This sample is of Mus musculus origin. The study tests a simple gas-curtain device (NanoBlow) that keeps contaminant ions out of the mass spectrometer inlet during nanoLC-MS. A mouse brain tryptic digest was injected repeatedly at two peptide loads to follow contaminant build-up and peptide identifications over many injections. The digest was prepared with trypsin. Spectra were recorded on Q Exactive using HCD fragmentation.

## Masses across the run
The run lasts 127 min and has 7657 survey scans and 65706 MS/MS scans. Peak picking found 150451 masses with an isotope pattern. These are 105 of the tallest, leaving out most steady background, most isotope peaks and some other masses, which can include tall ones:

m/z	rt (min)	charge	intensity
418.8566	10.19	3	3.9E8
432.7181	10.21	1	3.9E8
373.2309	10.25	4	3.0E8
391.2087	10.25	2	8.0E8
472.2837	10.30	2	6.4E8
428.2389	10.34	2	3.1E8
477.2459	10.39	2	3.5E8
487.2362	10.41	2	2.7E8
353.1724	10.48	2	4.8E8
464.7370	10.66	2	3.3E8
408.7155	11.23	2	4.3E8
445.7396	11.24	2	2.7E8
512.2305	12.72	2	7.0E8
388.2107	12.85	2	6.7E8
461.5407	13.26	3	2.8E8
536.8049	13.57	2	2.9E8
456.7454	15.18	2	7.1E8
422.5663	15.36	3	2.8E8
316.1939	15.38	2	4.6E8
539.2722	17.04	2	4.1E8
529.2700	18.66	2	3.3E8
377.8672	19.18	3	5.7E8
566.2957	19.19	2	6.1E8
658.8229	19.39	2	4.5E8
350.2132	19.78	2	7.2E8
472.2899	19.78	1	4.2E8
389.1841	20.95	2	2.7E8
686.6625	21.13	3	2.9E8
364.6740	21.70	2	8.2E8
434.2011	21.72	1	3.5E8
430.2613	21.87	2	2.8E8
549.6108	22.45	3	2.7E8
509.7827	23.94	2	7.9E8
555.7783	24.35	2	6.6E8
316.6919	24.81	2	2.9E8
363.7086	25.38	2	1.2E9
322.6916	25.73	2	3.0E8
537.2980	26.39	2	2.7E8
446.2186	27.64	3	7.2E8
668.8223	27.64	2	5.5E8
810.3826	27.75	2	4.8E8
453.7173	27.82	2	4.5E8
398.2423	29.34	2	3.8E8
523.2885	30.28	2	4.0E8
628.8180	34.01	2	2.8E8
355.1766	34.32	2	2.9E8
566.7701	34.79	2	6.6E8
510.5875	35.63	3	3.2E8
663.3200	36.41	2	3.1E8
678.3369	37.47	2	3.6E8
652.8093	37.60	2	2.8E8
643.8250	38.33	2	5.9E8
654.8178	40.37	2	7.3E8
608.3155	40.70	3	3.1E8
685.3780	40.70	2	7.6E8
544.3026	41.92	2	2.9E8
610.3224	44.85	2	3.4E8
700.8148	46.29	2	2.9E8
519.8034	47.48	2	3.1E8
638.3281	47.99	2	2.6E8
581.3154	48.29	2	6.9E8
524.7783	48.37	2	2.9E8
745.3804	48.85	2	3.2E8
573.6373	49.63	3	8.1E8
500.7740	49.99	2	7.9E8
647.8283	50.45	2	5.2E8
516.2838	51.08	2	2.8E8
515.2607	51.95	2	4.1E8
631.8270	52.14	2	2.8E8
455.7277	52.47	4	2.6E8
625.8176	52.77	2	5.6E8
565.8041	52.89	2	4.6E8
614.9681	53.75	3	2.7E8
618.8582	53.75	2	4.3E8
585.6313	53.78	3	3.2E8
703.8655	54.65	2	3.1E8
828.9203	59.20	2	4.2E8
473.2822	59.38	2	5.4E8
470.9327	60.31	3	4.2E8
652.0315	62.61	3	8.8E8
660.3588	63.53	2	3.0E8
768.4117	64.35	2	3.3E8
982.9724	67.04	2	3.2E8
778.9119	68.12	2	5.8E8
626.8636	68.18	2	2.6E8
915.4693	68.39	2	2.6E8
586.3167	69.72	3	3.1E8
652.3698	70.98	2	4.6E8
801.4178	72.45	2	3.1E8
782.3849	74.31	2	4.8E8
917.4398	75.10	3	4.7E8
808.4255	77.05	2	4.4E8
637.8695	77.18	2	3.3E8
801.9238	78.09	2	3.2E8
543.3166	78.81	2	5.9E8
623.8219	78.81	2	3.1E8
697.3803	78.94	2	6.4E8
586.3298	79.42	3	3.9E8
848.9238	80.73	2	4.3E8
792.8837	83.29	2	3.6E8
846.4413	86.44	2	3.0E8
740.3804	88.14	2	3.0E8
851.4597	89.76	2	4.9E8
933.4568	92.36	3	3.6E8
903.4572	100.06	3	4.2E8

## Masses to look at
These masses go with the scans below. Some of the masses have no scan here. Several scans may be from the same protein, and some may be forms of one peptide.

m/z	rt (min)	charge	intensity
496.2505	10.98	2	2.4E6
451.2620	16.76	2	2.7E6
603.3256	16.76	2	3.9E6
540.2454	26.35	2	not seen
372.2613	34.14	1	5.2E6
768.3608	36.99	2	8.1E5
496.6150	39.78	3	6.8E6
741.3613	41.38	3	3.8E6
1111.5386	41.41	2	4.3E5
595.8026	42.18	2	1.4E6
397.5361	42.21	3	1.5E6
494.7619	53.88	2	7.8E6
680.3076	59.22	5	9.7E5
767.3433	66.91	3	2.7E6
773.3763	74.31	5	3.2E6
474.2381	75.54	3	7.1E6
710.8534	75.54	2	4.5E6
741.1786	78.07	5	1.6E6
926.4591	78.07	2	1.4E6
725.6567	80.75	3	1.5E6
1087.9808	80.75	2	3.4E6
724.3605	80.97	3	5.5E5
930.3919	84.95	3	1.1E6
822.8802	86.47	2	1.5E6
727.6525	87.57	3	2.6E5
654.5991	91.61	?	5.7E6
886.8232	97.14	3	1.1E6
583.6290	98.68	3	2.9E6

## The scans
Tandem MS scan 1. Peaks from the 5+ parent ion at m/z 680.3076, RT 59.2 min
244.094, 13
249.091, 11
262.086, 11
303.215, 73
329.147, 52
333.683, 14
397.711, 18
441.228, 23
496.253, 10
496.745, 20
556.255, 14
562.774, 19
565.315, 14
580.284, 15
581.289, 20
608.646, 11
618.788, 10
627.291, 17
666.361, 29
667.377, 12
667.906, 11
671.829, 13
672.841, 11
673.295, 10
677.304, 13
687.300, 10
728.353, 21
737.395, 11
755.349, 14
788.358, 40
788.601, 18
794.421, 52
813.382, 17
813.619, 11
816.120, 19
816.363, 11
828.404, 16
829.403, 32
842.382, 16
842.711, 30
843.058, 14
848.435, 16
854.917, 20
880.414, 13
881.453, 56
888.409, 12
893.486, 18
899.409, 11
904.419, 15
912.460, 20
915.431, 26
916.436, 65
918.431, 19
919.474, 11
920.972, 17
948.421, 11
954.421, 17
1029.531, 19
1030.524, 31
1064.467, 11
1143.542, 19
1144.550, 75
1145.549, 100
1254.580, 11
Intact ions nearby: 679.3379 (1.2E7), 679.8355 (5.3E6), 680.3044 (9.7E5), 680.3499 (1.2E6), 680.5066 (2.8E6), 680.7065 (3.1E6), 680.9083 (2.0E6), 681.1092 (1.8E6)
Ion assignments: y2 +KR (303.215), y4 +FD (565.315), y5 +T (666.361), y5 2+ (333.683), y6 +A (737.395), y7 +G (794.421), y7 2+ (397.711), y8 +S (881.453), y8 2+ (441.228), y10 2+ +DQ (562.774), y11 2+ +E (627.291), y13 2+ +TT (728.353), y17 2+ (954.421), y22 3+ (842.382), y23 3+ +W (904.419), b2 +M(+15.99)T (249.091), b5 +VAH (556.255), b6 +M (687.300), y9-H2O 2+ (496.253), y9-NH3 2+ (496.745), y11-NH3 2+ (618.788), b18-NH3 2+ (1064.467), y22 3+ iso1 (842.711)
Leading candidate: M(+15.99)TVAHMWFDNQIHEADTTEDQSGATFDKR (highly likely, 95%)

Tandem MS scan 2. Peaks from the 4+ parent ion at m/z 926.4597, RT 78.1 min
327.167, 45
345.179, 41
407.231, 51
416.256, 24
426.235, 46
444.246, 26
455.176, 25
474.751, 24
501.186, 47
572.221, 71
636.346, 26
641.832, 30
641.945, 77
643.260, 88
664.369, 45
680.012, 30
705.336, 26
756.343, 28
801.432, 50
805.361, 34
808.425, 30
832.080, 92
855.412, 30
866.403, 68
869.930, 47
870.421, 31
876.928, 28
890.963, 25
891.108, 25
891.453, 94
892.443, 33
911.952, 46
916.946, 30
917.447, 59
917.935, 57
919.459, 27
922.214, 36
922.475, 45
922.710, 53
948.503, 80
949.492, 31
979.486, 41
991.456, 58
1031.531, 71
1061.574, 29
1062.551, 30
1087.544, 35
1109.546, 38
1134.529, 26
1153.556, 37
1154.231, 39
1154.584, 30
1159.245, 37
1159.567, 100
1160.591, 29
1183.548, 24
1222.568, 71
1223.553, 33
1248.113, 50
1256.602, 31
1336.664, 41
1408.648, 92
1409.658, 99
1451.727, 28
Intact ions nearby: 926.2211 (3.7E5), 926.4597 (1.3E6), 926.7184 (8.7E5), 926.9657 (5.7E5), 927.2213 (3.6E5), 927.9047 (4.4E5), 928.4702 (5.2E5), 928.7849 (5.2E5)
Ion assignments: y3 +YPK (407.231), y6 +GSI (664.369), y7 +H (801.432), y8 +F (948.503), y8 2+ (474.751), y9 +I (1061.574), y24 2+ (1336.664), y24 3+ (891.453), y29 3+ (1087.544), y31 3+ +SE (1159.567), y31 4+ (869.930), b9 (1031.531), b16 2+ (890.963), b19 3+ +AEG (680.012), b23 2+ (1248.113), b26 2+ +FIF (1451.727), y16-H2O 2+ (917.447), y16-NH3 2+ (917.935), precursor-NH3 4+ (922.214)
Leading candidate: LISEQVSHHPPISAFHAEGLN(+0.98)NDFIFHGSIYPK (about even, 40%); else LISEQVSHHPPISAFHAEGLNN(+0.98)DFIFHGSIYPK (less likely, 35%)

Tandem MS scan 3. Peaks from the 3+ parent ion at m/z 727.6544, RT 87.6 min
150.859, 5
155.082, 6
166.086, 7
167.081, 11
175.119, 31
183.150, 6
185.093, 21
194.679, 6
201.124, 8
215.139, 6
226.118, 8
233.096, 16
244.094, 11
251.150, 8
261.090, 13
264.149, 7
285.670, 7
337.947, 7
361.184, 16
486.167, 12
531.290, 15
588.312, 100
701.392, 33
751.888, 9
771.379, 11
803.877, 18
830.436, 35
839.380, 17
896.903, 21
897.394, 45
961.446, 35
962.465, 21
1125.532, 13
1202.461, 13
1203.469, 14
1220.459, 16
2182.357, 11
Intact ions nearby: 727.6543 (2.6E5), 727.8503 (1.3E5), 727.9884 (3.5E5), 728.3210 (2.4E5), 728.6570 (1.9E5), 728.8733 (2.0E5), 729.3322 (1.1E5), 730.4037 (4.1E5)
Ion assignments: nothing assigned
Leading candidate: not identified

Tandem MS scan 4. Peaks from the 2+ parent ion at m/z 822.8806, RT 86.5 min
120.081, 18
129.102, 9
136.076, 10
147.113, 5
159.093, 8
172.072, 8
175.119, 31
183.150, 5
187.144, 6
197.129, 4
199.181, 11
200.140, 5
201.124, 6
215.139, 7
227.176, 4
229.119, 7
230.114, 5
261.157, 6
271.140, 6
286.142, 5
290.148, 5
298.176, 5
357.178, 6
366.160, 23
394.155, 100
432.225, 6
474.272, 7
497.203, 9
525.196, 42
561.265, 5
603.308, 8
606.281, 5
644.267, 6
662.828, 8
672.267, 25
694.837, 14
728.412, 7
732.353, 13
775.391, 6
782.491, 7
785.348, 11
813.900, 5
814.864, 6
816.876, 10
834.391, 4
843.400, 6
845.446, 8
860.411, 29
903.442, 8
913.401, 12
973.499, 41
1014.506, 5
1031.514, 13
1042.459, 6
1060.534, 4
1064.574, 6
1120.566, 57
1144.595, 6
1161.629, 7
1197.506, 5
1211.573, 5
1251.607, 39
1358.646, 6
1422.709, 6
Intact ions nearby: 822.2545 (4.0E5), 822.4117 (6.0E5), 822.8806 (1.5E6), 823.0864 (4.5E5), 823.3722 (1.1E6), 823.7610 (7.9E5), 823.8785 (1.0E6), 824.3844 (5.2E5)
Ion assignments: y1 +R (175.119), y2 +D (290.148), y4 +AI (474.272), y5 +E (603.308), y6 +E (732.353), y7 +Q (860.411), y8 +L (973.499), y9 +F (1120.566), y10 +M (1251.607), y11 2+ +H (694.837), b3 +C(+39.99)LH (394.155), b4 +M (525.196), b5 +F (672.267), b6 +L (785.348), b7 +Q (913.401), b8 +E (1042.459), a3 (366.160), a4 (497.203), a5 (644.267), int. ID-CO (201.124), int. ID (229.119), imm F (120.081)
Leading candidate: C(+39.99)LHMFLQEEAIDR (more likely than not, 75%)

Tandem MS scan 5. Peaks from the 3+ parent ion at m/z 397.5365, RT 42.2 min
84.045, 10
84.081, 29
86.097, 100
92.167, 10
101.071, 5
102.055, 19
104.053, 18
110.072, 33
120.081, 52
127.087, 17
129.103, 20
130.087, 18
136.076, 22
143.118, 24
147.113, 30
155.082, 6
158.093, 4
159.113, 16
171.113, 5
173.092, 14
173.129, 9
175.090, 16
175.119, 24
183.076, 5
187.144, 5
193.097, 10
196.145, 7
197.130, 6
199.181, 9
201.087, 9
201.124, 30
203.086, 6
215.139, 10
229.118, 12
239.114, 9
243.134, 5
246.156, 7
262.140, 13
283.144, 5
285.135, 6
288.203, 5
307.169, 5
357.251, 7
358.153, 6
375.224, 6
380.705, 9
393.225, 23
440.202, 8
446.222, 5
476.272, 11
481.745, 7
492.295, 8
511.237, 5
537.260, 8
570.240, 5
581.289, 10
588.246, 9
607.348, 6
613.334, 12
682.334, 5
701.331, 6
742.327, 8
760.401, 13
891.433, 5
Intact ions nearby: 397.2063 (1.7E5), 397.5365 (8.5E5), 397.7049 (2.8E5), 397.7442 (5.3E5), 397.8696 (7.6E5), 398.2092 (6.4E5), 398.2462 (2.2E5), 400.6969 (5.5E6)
Ion assignments: y1 +K (147.113), y2 +D (262.140), y3 +L (375.224), y4 +T (476.272), y5 +H (613.334), y5 2+ (307.169), y6 +F (760.401), y6 2+ (380.705), y7 +M (891.433), y7 2+ (446.222), y8 2+ +A (481.745), b2 +VE (229.118), y1-H2O (129.103), y1-NH3 (130.087), y9-H2O 2+ (537.260), a2 (201.124), int. EA-CO (173.092), int. AM-CO (175.090), int. EA-H2O (183.076), int. TL-CO (187.144), int. TL-H2O (197.130), int. EA (201.087), int. AM (203.086), int. TL (215.139), int. HT (239.114), int. FH (285.135), imm E-H2O (84.045), imm K-NH3 (84.081), imm L/I (86.097), imm E (102.055), imm M (104.053), imm H (110.072), imm F (120.081)
Leading candidate: VEAMFHTLDK (almost certain, 99%)

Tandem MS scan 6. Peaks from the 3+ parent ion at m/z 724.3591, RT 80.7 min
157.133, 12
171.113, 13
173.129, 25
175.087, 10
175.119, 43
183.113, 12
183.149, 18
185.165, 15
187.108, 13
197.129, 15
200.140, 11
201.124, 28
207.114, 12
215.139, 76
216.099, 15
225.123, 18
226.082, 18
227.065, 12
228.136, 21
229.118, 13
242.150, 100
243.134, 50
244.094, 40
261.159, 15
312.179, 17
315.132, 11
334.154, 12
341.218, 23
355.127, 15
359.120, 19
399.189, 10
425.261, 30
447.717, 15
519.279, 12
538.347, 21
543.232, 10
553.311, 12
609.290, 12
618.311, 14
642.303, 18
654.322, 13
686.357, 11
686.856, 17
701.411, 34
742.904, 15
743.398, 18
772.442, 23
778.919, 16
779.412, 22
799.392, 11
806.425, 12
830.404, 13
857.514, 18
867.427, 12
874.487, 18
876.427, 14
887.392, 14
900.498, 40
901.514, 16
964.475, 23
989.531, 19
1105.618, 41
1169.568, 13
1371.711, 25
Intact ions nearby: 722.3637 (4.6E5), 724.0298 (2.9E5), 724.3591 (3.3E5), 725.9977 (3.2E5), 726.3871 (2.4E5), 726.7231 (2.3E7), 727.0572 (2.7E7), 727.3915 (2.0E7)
Ion assignments: y1 +R (175.119), y2 +H (312.179), y3 +L (425.261), y4 +I (538.347), y5 +Y (701.411), y6 +A (772.442), y7 +Q (900.498), y11 (1371.711), y11 2+ (686.357), y12 2+ +I (742.904), y16 2+ (964.475), b2 +LE (243.134), b7 (799.392), y4-NH3 2+ (261.159), b2-H2O (225.123), a2 (215.139), int. NEA (315.132), int. DQD (359.120), y11 2+ iso1 (686.856), y12 2+ iso1 (743.398)
Leading candidate: LEENEAIDQDLQAYILHR selected as M+1 (more likely than not, 80%); else LEEN(+0.98)EAIDQDLQAYILHR (less likely, 5%)

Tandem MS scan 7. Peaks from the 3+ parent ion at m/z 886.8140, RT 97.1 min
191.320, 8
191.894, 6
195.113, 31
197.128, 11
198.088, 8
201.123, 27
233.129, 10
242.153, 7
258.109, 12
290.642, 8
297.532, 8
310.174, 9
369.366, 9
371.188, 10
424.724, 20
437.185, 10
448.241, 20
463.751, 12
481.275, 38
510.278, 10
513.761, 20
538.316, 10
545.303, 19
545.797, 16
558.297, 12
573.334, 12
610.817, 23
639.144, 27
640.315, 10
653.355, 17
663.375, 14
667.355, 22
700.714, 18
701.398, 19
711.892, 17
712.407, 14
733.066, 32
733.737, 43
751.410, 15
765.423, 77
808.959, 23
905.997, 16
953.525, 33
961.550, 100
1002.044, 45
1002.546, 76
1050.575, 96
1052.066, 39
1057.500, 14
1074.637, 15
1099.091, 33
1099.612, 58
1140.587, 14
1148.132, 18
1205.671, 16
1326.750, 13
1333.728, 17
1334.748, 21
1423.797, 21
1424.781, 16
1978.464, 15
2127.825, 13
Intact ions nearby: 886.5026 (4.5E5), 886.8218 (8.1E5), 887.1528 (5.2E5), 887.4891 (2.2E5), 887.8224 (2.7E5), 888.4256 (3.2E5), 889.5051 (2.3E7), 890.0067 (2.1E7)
Ion assignments: y6 (751.410), y8 +PL (961.550), y8 2+ (481.275), y9 +L (1074.637), y10 +M (1205.671), y11 +Q (1333.728), y16 2+ (953.525), y17 2+ +P (1002.044), y18 2+ +P (1050.575), y19 2+ +P (1099.091), y20 3+ +P (765.423), b2 +SL (201.123), b5 +YPP (558.297), y17 2+ iso1 (1002.546)
Leading candidate: SLYPPPPPPQHLQMLPLQLSTFR selected as M+1 (highly likely, 85%)

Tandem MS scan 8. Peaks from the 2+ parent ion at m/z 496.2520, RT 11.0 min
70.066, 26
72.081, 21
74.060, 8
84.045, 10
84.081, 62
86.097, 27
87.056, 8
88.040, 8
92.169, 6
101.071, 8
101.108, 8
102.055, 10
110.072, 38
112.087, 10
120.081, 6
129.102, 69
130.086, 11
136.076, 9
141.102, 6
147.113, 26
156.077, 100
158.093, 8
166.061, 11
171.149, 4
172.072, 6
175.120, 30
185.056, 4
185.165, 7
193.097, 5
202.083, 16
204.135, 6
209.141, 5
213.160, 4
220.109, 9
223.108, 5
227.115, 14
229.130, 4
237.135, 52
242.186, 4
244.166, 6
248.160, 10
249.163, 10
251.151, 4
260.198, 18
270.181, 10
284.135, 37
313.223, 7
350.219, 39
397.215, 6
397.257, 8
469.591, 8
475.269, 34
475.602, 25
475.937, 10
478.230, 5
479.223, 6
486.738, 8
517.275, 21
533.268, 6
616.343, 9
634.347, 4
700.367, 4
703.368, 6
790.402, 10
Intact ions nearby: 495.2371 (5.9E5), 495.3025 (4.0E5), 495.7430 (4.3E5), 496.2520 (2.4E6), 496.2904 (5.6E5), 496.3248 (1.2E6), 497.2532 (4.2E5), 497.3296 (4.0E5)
Ion assignments: y1 +R (175.120), y5 (517.275), y6 +V (616.343), y7 +S (703.368), y8 +S (790.402), b2 +SN (202.083), y1-NH3 (158.093), b2-NH3 (185.056), imm P (70.066), imm V (72.081), imm T (74.060), imm N (87.056), imm R-NH3 (112.087)
Leading candidate: SNSSVGSPTR (highly likely, 90%)

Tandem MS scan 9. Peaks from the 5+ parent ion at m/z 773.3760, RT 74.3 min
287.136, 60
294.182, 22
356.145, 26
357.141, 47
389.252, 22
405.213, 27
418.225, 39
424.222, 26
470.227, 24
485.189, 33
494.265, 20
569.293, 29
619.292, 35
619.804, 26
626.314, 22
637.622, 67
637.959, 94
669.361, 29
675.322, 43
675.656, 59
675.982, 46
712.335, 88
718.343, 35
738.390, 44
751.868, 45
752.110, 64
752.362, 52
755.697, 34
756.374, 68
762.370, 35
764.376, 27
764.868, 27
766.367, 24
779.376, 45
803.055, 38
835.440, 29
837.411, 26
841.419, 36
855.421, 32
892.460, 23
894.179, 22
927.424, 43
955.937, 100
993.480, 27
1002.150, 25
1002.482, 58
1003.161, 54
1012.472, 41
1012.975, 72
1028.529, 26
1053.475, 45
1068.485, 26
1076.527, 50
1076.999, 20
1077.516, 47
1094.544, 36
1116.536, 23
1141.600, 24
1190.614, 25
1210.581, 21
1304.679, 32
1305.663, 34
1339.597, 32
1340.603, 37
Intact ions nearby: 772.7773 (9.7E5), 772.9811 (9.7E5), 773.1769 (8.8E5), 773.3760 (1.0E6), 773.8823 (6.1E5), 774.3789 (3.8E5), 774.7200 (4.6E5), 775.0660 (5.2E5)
Ion assignments: nothing assigned
Leading candidate: none found

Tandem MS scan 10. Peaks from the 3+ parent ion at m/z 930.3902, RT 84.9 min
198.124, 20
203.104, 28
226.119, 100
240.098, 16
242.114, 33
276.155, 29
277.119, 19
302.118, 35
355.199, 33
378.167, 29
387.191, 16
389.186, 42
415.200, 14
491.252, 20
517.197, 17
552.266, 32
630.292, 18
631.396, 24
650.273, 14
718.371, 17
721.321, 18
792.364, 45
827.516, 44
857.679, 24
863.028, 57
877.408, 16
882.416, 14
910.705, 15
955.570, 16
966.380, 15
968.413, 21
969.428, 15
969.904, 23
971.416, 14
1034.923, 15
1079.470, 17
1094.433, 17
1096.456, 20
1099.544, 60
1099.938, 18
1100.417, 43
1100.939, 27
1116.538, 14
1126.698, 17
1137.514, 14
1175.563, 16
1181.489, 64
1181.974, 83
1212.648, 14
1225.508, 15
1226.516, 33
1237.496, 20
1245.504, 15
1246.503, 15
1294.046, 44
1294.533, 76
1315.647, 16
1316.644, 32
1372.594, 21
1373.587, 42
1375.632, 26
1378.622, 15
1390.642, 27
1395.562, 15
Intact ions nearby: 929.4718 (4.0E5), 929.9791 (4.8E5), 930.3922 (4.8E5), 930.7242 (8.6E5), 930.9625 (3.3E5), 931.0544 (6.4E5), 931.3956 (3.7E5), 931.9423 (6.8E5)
Ion assignments: y2 +EK (276.155), y4 +FE (552.266), y7 +C(+57.02)QQ (968.413), y8 +Q (1096.456), y9 +E (1225.508), y10 +F (1372.594), y15 2+ (969.904), y17 2+ +ME (1099.938), y18 2+ +Y (1181.489), y19 2+ +Q (1245.504), y20 2+ +P (1294.046), y20 3+ (863.028), b2 +TT (203.104), y3-H2O (387.191)
Leading candidate: TTPQYMEGMEQVFEQC(+57.02)QQFEEK plus a sodium ion in place of a proton (+21.982 Da), site not determined (highly likely, 90%)

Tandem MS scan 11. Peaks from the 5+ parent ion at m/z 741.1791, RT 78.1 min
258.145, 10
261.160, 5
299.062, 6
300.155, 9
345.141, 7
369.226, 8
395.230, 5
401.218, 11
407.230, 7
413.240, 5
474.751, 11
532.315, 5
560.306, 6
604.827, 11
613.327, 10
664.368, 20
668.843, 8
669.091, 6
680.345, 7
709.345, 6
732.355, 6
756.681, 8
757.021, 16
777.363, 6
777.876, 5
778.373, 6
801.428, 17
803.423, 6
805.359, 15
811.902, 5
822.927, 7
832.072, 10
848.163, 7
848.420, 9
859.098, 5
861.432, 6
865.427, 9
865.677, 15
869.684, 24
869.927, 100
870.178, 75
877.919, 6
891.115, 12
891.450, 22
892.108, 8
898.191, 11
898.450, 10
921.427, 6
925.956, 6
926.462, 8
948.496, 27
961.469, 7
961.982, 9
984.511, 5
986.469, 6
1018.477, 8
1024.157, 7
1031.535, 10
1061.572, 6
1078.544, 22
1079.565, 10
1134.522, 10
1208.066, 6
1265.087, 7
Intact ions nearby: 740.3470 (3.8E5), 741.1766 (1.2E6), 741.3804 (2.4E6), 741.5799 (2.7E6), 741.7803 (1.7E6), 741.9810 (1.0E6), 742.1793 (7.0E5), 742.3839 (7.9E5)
Ion assignments: y3 +YPK (407.230), y6 +GSI (664.368), y7 +H (801.428), y7 2+ (401.218), y8 +F (948.496), y8 2+ (474.751), y9 +I (1061.572), y10 2+ +F (604.827), y15 2+ (861.432), y16 2+ +E (925.956), y17 2+ +A (961.469), y24 3+ (891.115), b9 (1031.535), b11 2+ +PP (613.327), b23 3+ (832.072), int. GSI (258.145), int. EGL (300.155), int. SEQ (345.141), int. PPIS (395.230), y24 3+ iso1 (891.450), y16 2+ iso1 (926.462)
Leading candidate: LISEQVSHHPPISAFHAEGLNNDFIFHGSIYPK (highly likely, 90%)

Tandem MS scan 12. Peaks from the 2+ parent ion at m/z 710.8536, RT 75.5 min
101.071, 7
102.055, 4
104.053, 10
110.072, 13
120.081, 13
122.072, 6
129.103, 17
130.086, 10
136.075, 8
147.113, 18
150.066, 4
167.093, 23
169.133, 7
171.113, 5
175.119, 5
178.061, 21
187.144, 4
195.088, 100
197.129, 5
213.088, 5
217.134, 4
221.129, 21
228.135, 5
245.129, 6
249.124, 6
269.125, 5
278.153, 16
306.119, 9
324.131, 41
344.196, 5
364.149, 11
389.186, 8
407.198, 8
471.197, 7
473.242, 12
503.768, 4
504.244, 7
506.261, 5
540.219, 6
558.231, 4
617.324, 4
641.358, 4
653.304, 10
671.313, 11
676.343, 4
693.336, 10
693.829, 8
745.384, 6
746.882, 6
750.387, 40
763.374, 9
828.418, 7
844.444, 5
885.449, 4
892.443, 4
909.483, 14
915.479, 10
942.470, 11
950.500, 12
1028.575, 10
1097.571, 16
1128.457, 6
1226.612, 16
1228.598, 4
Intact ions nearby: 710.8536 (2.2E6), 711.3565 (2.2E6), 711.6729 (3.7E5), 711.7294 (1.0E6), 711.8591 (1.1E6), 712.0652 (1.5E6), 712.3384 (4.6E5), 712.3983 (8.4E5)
Ion assignments: y1 +K (147.113), y2 +M (278.153), y3 +E (407.198), y4 +V (506.261), y6 +PF (750.387), y8 +SI (950.500), y9 +F (1097.571), y10 +E (1226.612), b2 +GH (195.088), b3 +E (324.131), b4 +F (471.197), b5 +S (558.231), b6 +I (671.313), y1-H2O (129.103), y1-NH3 (130.086), y3-H2O (389.186), b3-H2O (306.119), b5-H2O (540.219), b6-H2O (653.304), a2 (167.093), int. PF-CO (217.134), int. PF (245.129), int. PFV (344.196), int. EFS (364.149), int. PFVE (473.242), imm E (102.055), imm M (104.053), imm H (110.072), imm F (120.081)
Leading candidate: GHEFSIPFVEMK (almost certain, 99%)
Probably mixed in: LGGLTQAPGNPVLAVQINQDK, 3+, precursor 711.73. Ions: b2 (171.113), b3 (228.135), y4 (504.244), y5 (617.324), b7 (641.358), y6 (745.384), b10 (909.483), y9 (1028.575)

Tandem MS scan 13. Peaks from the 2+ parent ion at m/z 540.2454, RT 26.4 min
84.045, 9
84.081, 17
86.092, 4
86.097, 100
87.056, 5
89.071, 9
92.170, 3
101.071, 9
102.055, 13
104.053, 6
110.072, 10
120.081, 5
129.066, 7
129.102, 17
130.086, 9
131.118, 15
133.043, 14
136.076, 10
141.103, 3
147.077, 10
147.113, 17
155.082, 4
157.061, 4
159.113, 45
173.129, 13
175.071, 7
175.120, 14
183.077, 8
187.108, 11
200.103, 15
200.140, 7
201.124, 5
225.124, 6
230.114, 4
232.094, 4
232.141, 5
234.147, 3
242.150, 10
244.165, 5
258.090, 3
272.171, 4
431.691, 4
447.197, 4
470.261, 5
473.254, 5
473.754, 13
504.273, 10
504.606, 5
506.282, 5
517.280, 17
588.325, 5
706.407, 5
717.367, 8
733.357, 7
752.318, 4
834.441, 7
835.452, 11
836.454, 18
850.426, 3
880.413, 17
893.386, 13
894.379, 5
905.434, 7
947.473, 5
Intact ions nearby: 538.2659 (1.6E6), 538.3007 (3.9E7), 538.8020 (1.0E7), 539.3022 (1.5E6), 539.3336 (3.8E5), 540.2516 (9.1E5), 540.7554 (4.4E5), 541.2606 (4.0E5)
Ion assignments: y1 +K (147.113), y4 +PC(+57.02)L (517.280), y6 +SE (733.357), y7 +C(+57.02) (893.386), y7 2+ (447.197), b2 +SV (187.108), y1-H2O (129.102), y1-NH3 (130.086), a2 (159.113), imm E-H2O (84.045), imm K-NH3 (84.081), imm L/I (86.097), imm E (102.055), imm C(cam) (133.043)
Leading candidate: SVC(+57.02)SEPC(+57.02)LK (almost certain, 99%)

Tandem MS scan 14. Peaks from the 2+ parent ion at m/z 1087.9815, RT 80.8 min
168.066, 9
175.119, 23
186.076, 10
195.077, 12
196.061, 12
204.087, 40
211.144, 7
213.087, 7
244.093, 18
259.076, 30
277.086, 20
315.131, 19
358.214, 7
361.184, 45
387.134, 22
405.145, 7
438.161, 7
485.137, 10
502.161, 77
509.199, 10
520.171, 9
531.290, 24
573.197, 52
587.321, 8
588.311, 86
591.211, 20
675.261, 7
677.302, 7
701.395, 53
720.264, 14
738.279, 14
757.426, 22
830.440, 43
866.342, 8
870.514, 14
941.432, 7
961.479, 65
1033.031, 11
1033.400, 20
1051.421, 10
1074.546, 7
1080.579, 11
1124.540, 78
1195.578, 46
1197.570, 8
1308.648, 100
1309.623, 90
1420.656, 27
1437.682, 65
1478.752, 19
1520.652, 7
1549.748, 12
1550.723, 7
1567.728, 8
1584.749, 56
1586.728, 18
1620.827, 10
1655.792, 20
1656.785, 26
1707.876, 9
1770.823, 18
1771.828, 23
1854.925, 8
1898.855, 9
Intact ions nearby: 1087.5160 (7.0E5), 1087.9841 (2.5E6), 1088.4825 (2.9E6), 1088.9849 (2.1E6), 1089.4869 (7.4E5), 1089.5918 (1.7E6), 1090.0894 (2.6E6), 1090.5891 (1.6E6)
Ion assignments: y1 +R (175.119), y3 +GE (361.184), y5 +GL (531.290), y6 +G (588.311), y7 +L (701.395), y8 +E (830.440), y9 +M (961.479), y10 +Y (1124.540), y11 +A (1195.578), y12 +N (1309.623), y13 +Q (1437.682), y14 +F (1584.749), y15 +A (1655.792), y16 +D (1770.823), b2 +EM(+15.99) (277.086), b3 +Q (405.145), b4 +D (520.171), b5 +A (591.211), b6 +F (738.279), b7 +Q (866.342), b9 +NA (1051.421), y13-NH3 (1420.656), y14-NH3 (1567.728), y17-NH3 2+ (941.432), b2-CH4SO (213.087), b2-H2O (259.076), b3-H2O (387.134), b4-H2O (502.161), b5-H2O (573.197), b6-H2O (720.264), b9-H2O (1033.400), int. QD (244.093), int. QDA (315.131), y15 iso1 (1656.785), y16 iso1 (1771.828)
Leading candidate: EM(+15.99)QDAFQNAYMELGGLGER (almost certain, 99%)

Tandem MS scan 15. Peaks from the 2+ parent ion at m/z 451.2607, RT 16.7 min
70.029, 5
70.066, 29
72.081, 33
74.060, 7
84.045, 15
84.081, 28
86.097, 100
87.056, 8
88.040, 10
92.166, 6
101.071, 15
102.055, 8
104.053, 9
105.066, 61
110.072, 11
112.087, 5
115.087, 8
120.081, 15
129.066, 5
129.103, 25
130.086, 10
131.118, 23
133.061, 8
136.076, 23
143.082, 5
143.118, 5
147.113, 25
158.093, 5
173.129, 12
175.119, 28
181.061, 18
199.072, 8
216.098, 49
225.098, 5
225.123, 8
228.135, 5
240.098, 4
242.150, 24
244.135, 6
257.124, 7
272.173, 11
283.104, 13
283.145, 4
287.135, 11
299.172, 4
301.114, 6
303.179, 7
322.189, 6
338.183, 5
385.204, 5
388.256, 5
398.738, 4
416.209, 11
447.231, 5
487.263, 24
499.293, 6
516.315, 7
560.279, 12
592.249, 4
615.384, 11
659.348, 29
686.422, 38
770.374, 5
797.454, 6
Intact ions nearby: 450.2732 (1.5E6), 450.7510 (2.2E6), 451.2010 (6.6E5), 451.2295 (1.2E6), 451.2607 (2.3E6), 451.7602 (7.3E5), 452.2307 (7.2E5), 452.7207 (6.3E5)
Ion assignments: y1 +K (147.113), y3 +QL (388.256), y4 +Q (516.315), y5 +V (615.384), y6 +A (686.422), b2 +SQ (216.098), b3 +A (287.135), y1-H2O (129.103), y1-NH3 (130.086), y4-NH3 (499.293), y7-NH3 (797.454), b2-NH3 (199.072), int. QAV (299.172), imm V (72.081), imm Q-NH3 (84.045), imm K-NH3 (84.081), imm L/I (86.097), imm Q (101.071)
Leading candidate: SQAVQQLK (almost certain, 99%)

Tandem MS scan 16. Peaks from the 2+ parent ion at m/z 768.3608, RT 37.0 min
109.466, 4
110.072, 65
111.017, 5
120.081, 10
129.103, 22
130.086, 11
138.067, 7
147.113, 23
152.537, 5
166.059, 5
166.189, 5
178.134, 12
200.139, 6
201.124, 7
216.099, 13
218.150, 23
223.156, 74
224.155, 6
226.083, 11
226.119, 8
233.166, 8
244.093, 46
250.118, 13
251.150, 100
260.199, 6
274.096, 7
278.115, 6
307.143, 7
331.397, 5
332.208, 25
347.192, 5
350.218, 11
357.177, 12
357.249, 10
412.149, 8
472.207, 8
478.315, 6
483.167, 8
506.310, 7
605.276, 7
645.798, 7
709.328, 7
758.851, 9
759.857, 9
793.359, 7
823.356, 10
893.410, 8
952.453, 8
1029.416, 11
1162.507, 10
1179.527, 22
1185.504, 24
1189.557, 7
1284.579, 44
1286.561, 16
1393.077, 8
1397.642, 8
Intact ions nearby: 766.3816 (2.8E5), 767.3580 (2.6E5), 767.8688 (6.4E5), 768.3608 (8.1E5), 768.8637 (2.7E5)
Ion assignments: y1 +K (147.113), y2 +C(+57.02) (307.143), y6 (709.328), y7 +N (823.356), y10 +DLQ (1179.527), b2 +NE (244.093), b3 +I (357.177), b4 +D (472.207), y1-H2O (129.103), y1-NH3 (130.086), y10-NH3 (1162.507), b2-H2O (226.083), a2 (216.099)
Leading candidate: NEIDLQNTATEC(+57.02)K (almost certain, 99%)
Probably mixed in: HLVGVC(+57.02)YTEEEAK, 2+, precursor 767.87. Ions: y2 (218.150), b2 (251.150), y3 (347.192), b3 (350.218), b5 (506.310), y5 (605.276), y8 (1029.416), y10 (1185.504), y11 (1284.579)

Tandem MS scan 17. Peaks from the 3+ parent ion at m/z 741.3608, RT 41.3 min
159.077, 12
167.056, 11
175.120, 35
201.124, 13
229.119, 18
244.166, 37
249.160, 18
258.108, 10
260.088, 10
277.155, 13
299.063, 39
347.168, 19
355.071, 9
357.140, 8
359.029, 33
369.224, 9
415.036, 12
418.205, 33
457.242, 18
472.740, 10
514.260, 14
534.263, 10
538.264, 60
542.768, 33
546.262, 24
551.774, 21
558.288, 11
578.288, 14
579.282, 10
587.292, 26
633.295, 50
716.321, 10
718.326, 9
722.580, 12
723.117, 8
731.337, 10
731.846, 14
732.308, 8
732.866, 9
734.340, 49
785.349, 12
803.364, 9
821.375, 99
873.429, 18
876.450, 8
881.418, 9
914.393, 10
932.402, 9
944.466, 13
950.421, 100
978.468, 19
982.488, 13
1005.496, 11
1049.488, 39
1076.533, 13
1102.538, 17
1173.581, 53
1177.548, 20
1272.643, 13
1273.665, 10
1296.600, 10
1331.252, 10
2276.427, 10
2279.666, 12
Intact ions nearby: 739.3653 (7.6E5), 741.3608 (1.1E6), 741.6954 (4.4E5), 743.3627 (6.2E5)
Ion assignments: y1 +R (175.120), y3 +GD (347.168), y4 +A (418.205), y5 +Q (546.262), y6 +S (633.295), y7 +T (734.340), y8 +S (821.375), y9 +E (950.421), y10 +V (1049.488), y12 +GA (1177.548), b5 (457.242), b6 +T (558.288), b9 +LSN(+0.98) (873.429), b10 +A (944.466), b10 2+ (472.740), b12 +TG (1102.538), b12 2+ (551.774), b13 +A (1173.581), b13 2+ (587.292), b14 +V (1272.643), y8-H2O (803.364), y9-H2O (932.402), b11-H2O 2+ (514.260), b12-H2O 2+ (542.768), b13-H2O 2+ (578.288), int. TG (159.077), int. LS (201.124), int. VE (229.119), int. AEG (258.108)
Leading candidate: KAEGATLSN(+0.98)ATGAVESTSQAGDR (highly likely, 95%)

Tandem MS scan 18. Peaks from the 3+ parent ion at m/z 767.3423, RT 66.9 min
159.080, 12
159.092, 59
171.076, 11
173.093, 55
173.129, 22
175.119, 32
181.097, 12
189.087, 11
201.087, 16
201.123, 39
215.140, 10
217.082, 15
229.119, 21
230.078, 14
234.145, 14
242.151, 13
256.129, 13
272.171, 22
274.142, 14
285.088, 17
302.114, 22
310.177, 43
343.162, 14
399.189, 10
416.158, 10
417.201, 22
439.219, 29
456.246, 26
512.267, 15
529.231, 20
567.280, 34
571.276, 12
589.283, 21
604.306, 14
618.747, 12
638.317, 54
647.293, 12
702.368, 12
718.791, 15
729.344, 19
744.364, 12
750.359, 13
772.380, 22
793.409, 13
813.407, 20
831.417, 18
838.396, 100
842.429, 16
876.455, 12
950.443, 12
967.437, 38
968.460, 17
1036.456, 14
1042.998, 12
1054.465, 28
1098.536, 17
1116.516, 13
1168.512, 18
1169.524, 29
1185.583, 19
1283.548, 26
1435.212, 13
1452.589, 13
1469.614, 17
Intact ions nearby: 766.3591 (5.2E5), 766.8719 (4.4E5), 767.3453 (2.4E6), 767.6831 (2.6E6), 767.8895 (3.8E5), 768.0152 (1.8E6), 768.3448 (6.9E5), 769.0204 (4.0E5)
Ion assignments: y2 +YK (310.177), y3 +E (439.219), y4 +Q (567.280), y5 +A (638.317), y7 +AE (838.396), y8 +E (967.437), y9 +S (1054.465), y10 +N (1168.512), y11 +D (1283.548), y12 +W (1469.614), b2 +TA (173.093), b3 +T (274.142), b6 +SLD (589.283), b7 +L (702.368), b8 +E (831.417), y9-H2O (1036.456), y12-NH3 (1452.589), b3-H2O (256.129), b4-H2O (343.162), b5-H2O (456.246), b6-H2O (571.276), b8-H2O (813.407), int. TS-H2O (171.076), int. SL-CO (173.129), int. TS (189.087), int. EA (201.087), int. SL (201.123), int. SE (217.082), int. LD (229.119), int. DN (230.078), int. WD (302.114), int. WDN (416.158), int. TSLD (417.201), imm W (159.092)
Leading candidate: TATSLDLEWDNSEAEAQEYK (almost certain, 99%)

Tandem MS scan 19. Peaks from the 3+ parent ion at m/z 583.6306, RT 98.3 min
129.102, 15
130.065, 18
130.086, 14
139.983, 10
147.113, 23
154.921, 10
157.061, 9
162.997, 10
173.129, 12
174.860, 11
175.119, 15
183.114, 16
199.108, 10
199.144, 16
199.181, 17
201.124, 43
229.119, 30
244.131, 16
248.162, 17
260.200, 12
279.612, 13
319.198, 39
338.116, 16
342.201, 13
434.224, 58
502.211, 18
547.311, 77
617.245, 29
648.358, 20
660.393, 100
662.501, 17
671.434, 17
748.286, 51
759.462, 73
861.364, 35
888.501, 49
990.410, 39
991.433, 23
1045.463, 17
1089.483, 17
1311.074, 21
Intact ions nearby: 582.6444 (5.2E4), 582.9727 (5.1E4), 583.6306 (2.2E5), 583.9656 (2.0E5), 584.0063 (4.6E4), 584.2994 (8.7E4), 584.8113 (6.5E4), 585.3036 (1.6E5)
Ion assignments: y1 +K (147.113), y2 +T (248.162), y3 +A (319.198), y4 +D (434.224), y5 +L (547.311), y6 +L (660.393), y7 +V (759.462), y8 +E (888.501), b2 +DK (244.131), b4 +EE (502.211), b5 +D (617.245), b6 +M (748.286), b7 +L (861.364), b8 +E (990.410), b9 +V (1089.483), y1-H2O (129.102), y1-NH3 (130.086), int. EV-CO (201.124), int. EV (229.119), int. LEV (342.201)
Leading candidate: DKEEDMLEVLLDATK (almost certain, 99%)

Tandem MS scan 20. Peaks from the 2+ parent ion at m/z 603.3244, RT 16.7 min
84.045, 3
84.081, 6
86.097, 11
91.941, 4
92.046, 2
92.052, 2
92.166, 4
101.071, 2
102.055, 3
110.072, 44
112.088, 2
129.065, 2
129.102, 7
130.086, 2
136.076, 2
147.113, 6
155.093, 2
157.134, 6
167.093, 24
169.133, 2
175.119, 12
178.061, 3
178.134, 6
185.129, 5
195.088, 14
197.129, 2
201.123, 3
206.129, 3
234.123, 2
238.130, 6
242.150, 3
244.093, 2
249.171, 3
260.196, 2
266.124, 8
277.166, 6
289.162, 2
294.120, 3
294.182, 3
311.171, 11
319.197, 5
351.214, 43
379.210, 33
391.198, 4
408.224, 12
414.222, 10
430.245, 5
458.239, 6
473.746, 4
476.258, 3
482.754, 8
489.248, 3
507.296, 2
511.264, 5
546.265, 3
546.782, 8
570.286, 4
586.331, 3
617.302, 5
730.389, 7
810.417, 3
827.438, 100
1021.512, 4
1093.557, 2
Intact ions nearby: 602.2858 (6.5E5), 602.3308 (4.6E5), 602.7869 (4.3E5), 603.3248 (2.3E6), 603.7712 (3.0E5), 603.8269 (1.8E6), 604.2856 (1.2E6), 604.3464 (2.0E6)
Ion assignments: y1 +R (175.119), y4 +QNE (546.265), y5 +A (617.302), y6 +L (730.389), y7 +P (827.438), y7 2+ (414.222), y8 2+ +H (482.754), y9 +G (1021.512), y9 2+ (511.264), y10 2+ +A (546.782), b2 +IA (185.129), b3 +G (242.150), b4 +H (379.210), b5 +P (476.258), y7-NH3 (810.417), y8-H2O 2+ (473.746), a2 (157.134), a4 (351.214), int. AG (129.065), int. GH-CO (167.093), int. GH (195.088), int. NE (244.093), int. AGH (266.124), imm E-H2O (84.045), imm L/I (86.097), imm Q (101.071), imm E (102.055), imm H (110.072), imm R-NH3 (112.088)
Leading candidate: IAGHPLAQNER (almost certain, 99%)

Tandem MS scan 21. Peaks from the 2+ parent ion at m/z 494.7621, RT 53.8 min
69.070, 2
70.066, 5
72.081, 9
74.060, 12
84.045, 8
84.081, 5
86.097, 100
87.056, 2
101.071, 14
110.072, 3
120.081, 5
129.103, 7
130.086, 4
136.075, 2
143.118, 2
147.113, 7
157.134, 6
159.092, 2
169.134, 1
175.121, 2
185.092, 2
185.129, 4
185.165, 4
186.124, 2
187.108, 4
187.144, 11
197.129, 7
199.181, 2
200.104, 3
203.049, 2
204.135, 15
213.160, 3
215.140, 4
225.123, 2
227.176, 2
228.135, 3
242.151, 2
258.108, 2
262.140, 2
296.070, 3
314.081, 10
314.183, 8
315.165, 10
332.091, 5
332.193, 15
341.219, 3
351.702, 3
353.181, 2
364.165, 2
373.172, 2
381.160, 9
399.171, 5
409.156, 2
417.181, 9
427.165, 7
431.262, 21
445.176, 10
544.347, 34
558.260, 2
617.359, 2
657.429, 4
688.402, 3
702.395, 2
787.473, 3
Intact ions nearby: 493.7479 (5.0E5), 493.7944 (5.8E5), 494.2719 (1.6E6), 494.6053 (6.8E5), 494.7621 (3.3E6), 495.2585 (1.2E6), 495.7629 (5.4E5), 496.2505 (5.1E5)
Ion assignments: y1 +K (147.113), y2 +G (204.135), y3 +Q (332.193), y4 +V (431.262), y5 +L (544.347), y6 +I (657.429), b3 +C(+39.99)ST (332.091), b4 +I (445.176), b5 +L (558.260), y1-H2O (129.103), y1-NH3 (130.086), y2-H2O (186.124), y2-NH3 (187.108), y3-H2O (314.183), y3-NH3 (315.165), b3-H2O (314.081), b4-H2O (427.165), a2 (203.049), a4 (417.181), int. LV-CO (185.165), int. TI-CO (187.144), int. TI-H2O (197.129), int. IL-CO (199.181), int. LV (213.160), int. TI (215.140), int. IL (227.176), int. VQ (228.135), int. LVQ (341.219), imm V (72.081), imm T (74.060), imm Q-NH3 (84.045), imm K-NH3 (84.081), imm L/I (86.097), imm Q (101.071)
Leading candidate: C(+39.99)STILVQGK (more likely than not, 70%)

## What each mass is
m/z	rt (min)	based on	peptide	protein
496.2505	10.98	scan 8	SNSSVGSPTR	Tanc2
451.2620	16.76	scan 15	SQAVQQLK	Kars1
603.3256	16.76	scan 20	IAGHPLAQNER	Snx12
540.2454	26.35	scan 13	SVC(+57.02)SEPC(+57.02)LK	Grm1
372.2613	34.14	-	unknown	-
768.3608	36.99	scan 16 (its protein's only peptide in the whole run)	NEIDLQNTATEC(+57.02)K	Cntnap5a (rests on one peptide)
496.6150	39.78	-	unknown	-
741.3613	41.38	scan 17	KAEGATLSN(+0.98)ATGAVESTSQAGDR	Pacsin1
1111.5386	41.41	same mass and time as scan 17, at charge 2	KAEGATLSN(+0.98)ATGAVESTSQAGDR	Pacsin1
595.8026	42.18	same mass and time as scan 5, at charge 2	VEAMFHTLDK	Grm1
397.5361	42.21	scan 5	VEAMFHTLDK	Grm1
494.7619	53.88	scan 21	C(+39.99)STILVQGK (uncertain)	Atp1a2, if the peptide is right
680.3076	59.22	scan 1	M(+15.99)TVAHMWFDNQIHEADTTEDQSGATFDKR	Atp1a2
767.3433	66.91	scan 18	TATSLDLEWDNSEAEAQEYK	Tnr
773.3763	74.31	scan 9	unknown	-
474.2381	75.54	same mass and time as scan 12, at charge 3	GHEFSIPFVEMK	Tnr
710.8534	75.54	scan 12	GHEFSIPFVEMK	Tnr
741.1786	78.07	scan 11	LISEQVSHHPPISAFHAEGLNNDFIFHGSIYPK	Osbpl1a
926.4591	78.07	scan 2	LISEQVSHHPPISAFHAEGLN(+0.98)NDFIFHGSIYPK (only a guess)	Osbpl1a, if the peptide is right
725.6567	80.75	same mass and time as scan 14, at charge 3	EM(+15.99)QDAFQNAYMELGGLGER	Atp1a2
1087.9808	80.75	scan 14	EM(+15.99)QDAFQNAYMELGGLGER	Atp1a2
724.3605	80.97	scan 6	LEENEAIDQDLQAYILHR selected as M+1 (modification uncertain)	Tanc2
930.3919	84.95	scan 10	TTPQYMEGMEQVFEQC(+57.02)QQFEEK with a sodium ion in place of a proton (+21.982 Da) (unlocalised)	Pacsin1
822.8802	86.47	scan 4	C(+39.99)LHMFLQEEAIDR (uncertain)	Snx12, if the peptide is right
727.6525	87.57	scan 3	unknown	-
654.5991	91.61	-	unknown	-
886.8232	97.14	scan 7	SLYPPPPPPQHLQMLPLQLSTFR selected as M+1	Grm1
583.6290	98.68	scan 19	DKEEDMLEVLLDATK	Tnr

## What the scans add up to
- Scans 1 and 14: 2 peptides of Sodium/potassium-transporting ATPase subunit alpha-2 (Atp1a2, Q6PIE5). These scans cover residues 384-412 and 530-548 of its 1020 residues. Scan 21 may belong here too.
- Scans 5, 7 and 13: 3 peptides of Metabotropic glutamate receptor 1 (Grm1, P97772). These scans cover residues 79-88, 522-530 and 1070-1092 of its 1199 residues.
- Scans 6 and 8: 2 peptides of Protein TANC2 (Tanc2, A2A690). These scans cover residues 600-617 and 1474-1483 of its 1994 residues.
- Scans 10 and 17: 2 peptides of Protein kinase C and casein kinase substrate in neurons protein 1 (Pacsin1, Q61644). These scans cover residues 216-237 and 319-341 of its 441 residues.
- Scans 12, 18 and 19: 3 peptides of Tenascin-R (Tnr, Q8BYI9). These scans cover residues 606-625, 812-826 and 1328-1339 of its 1358 residues.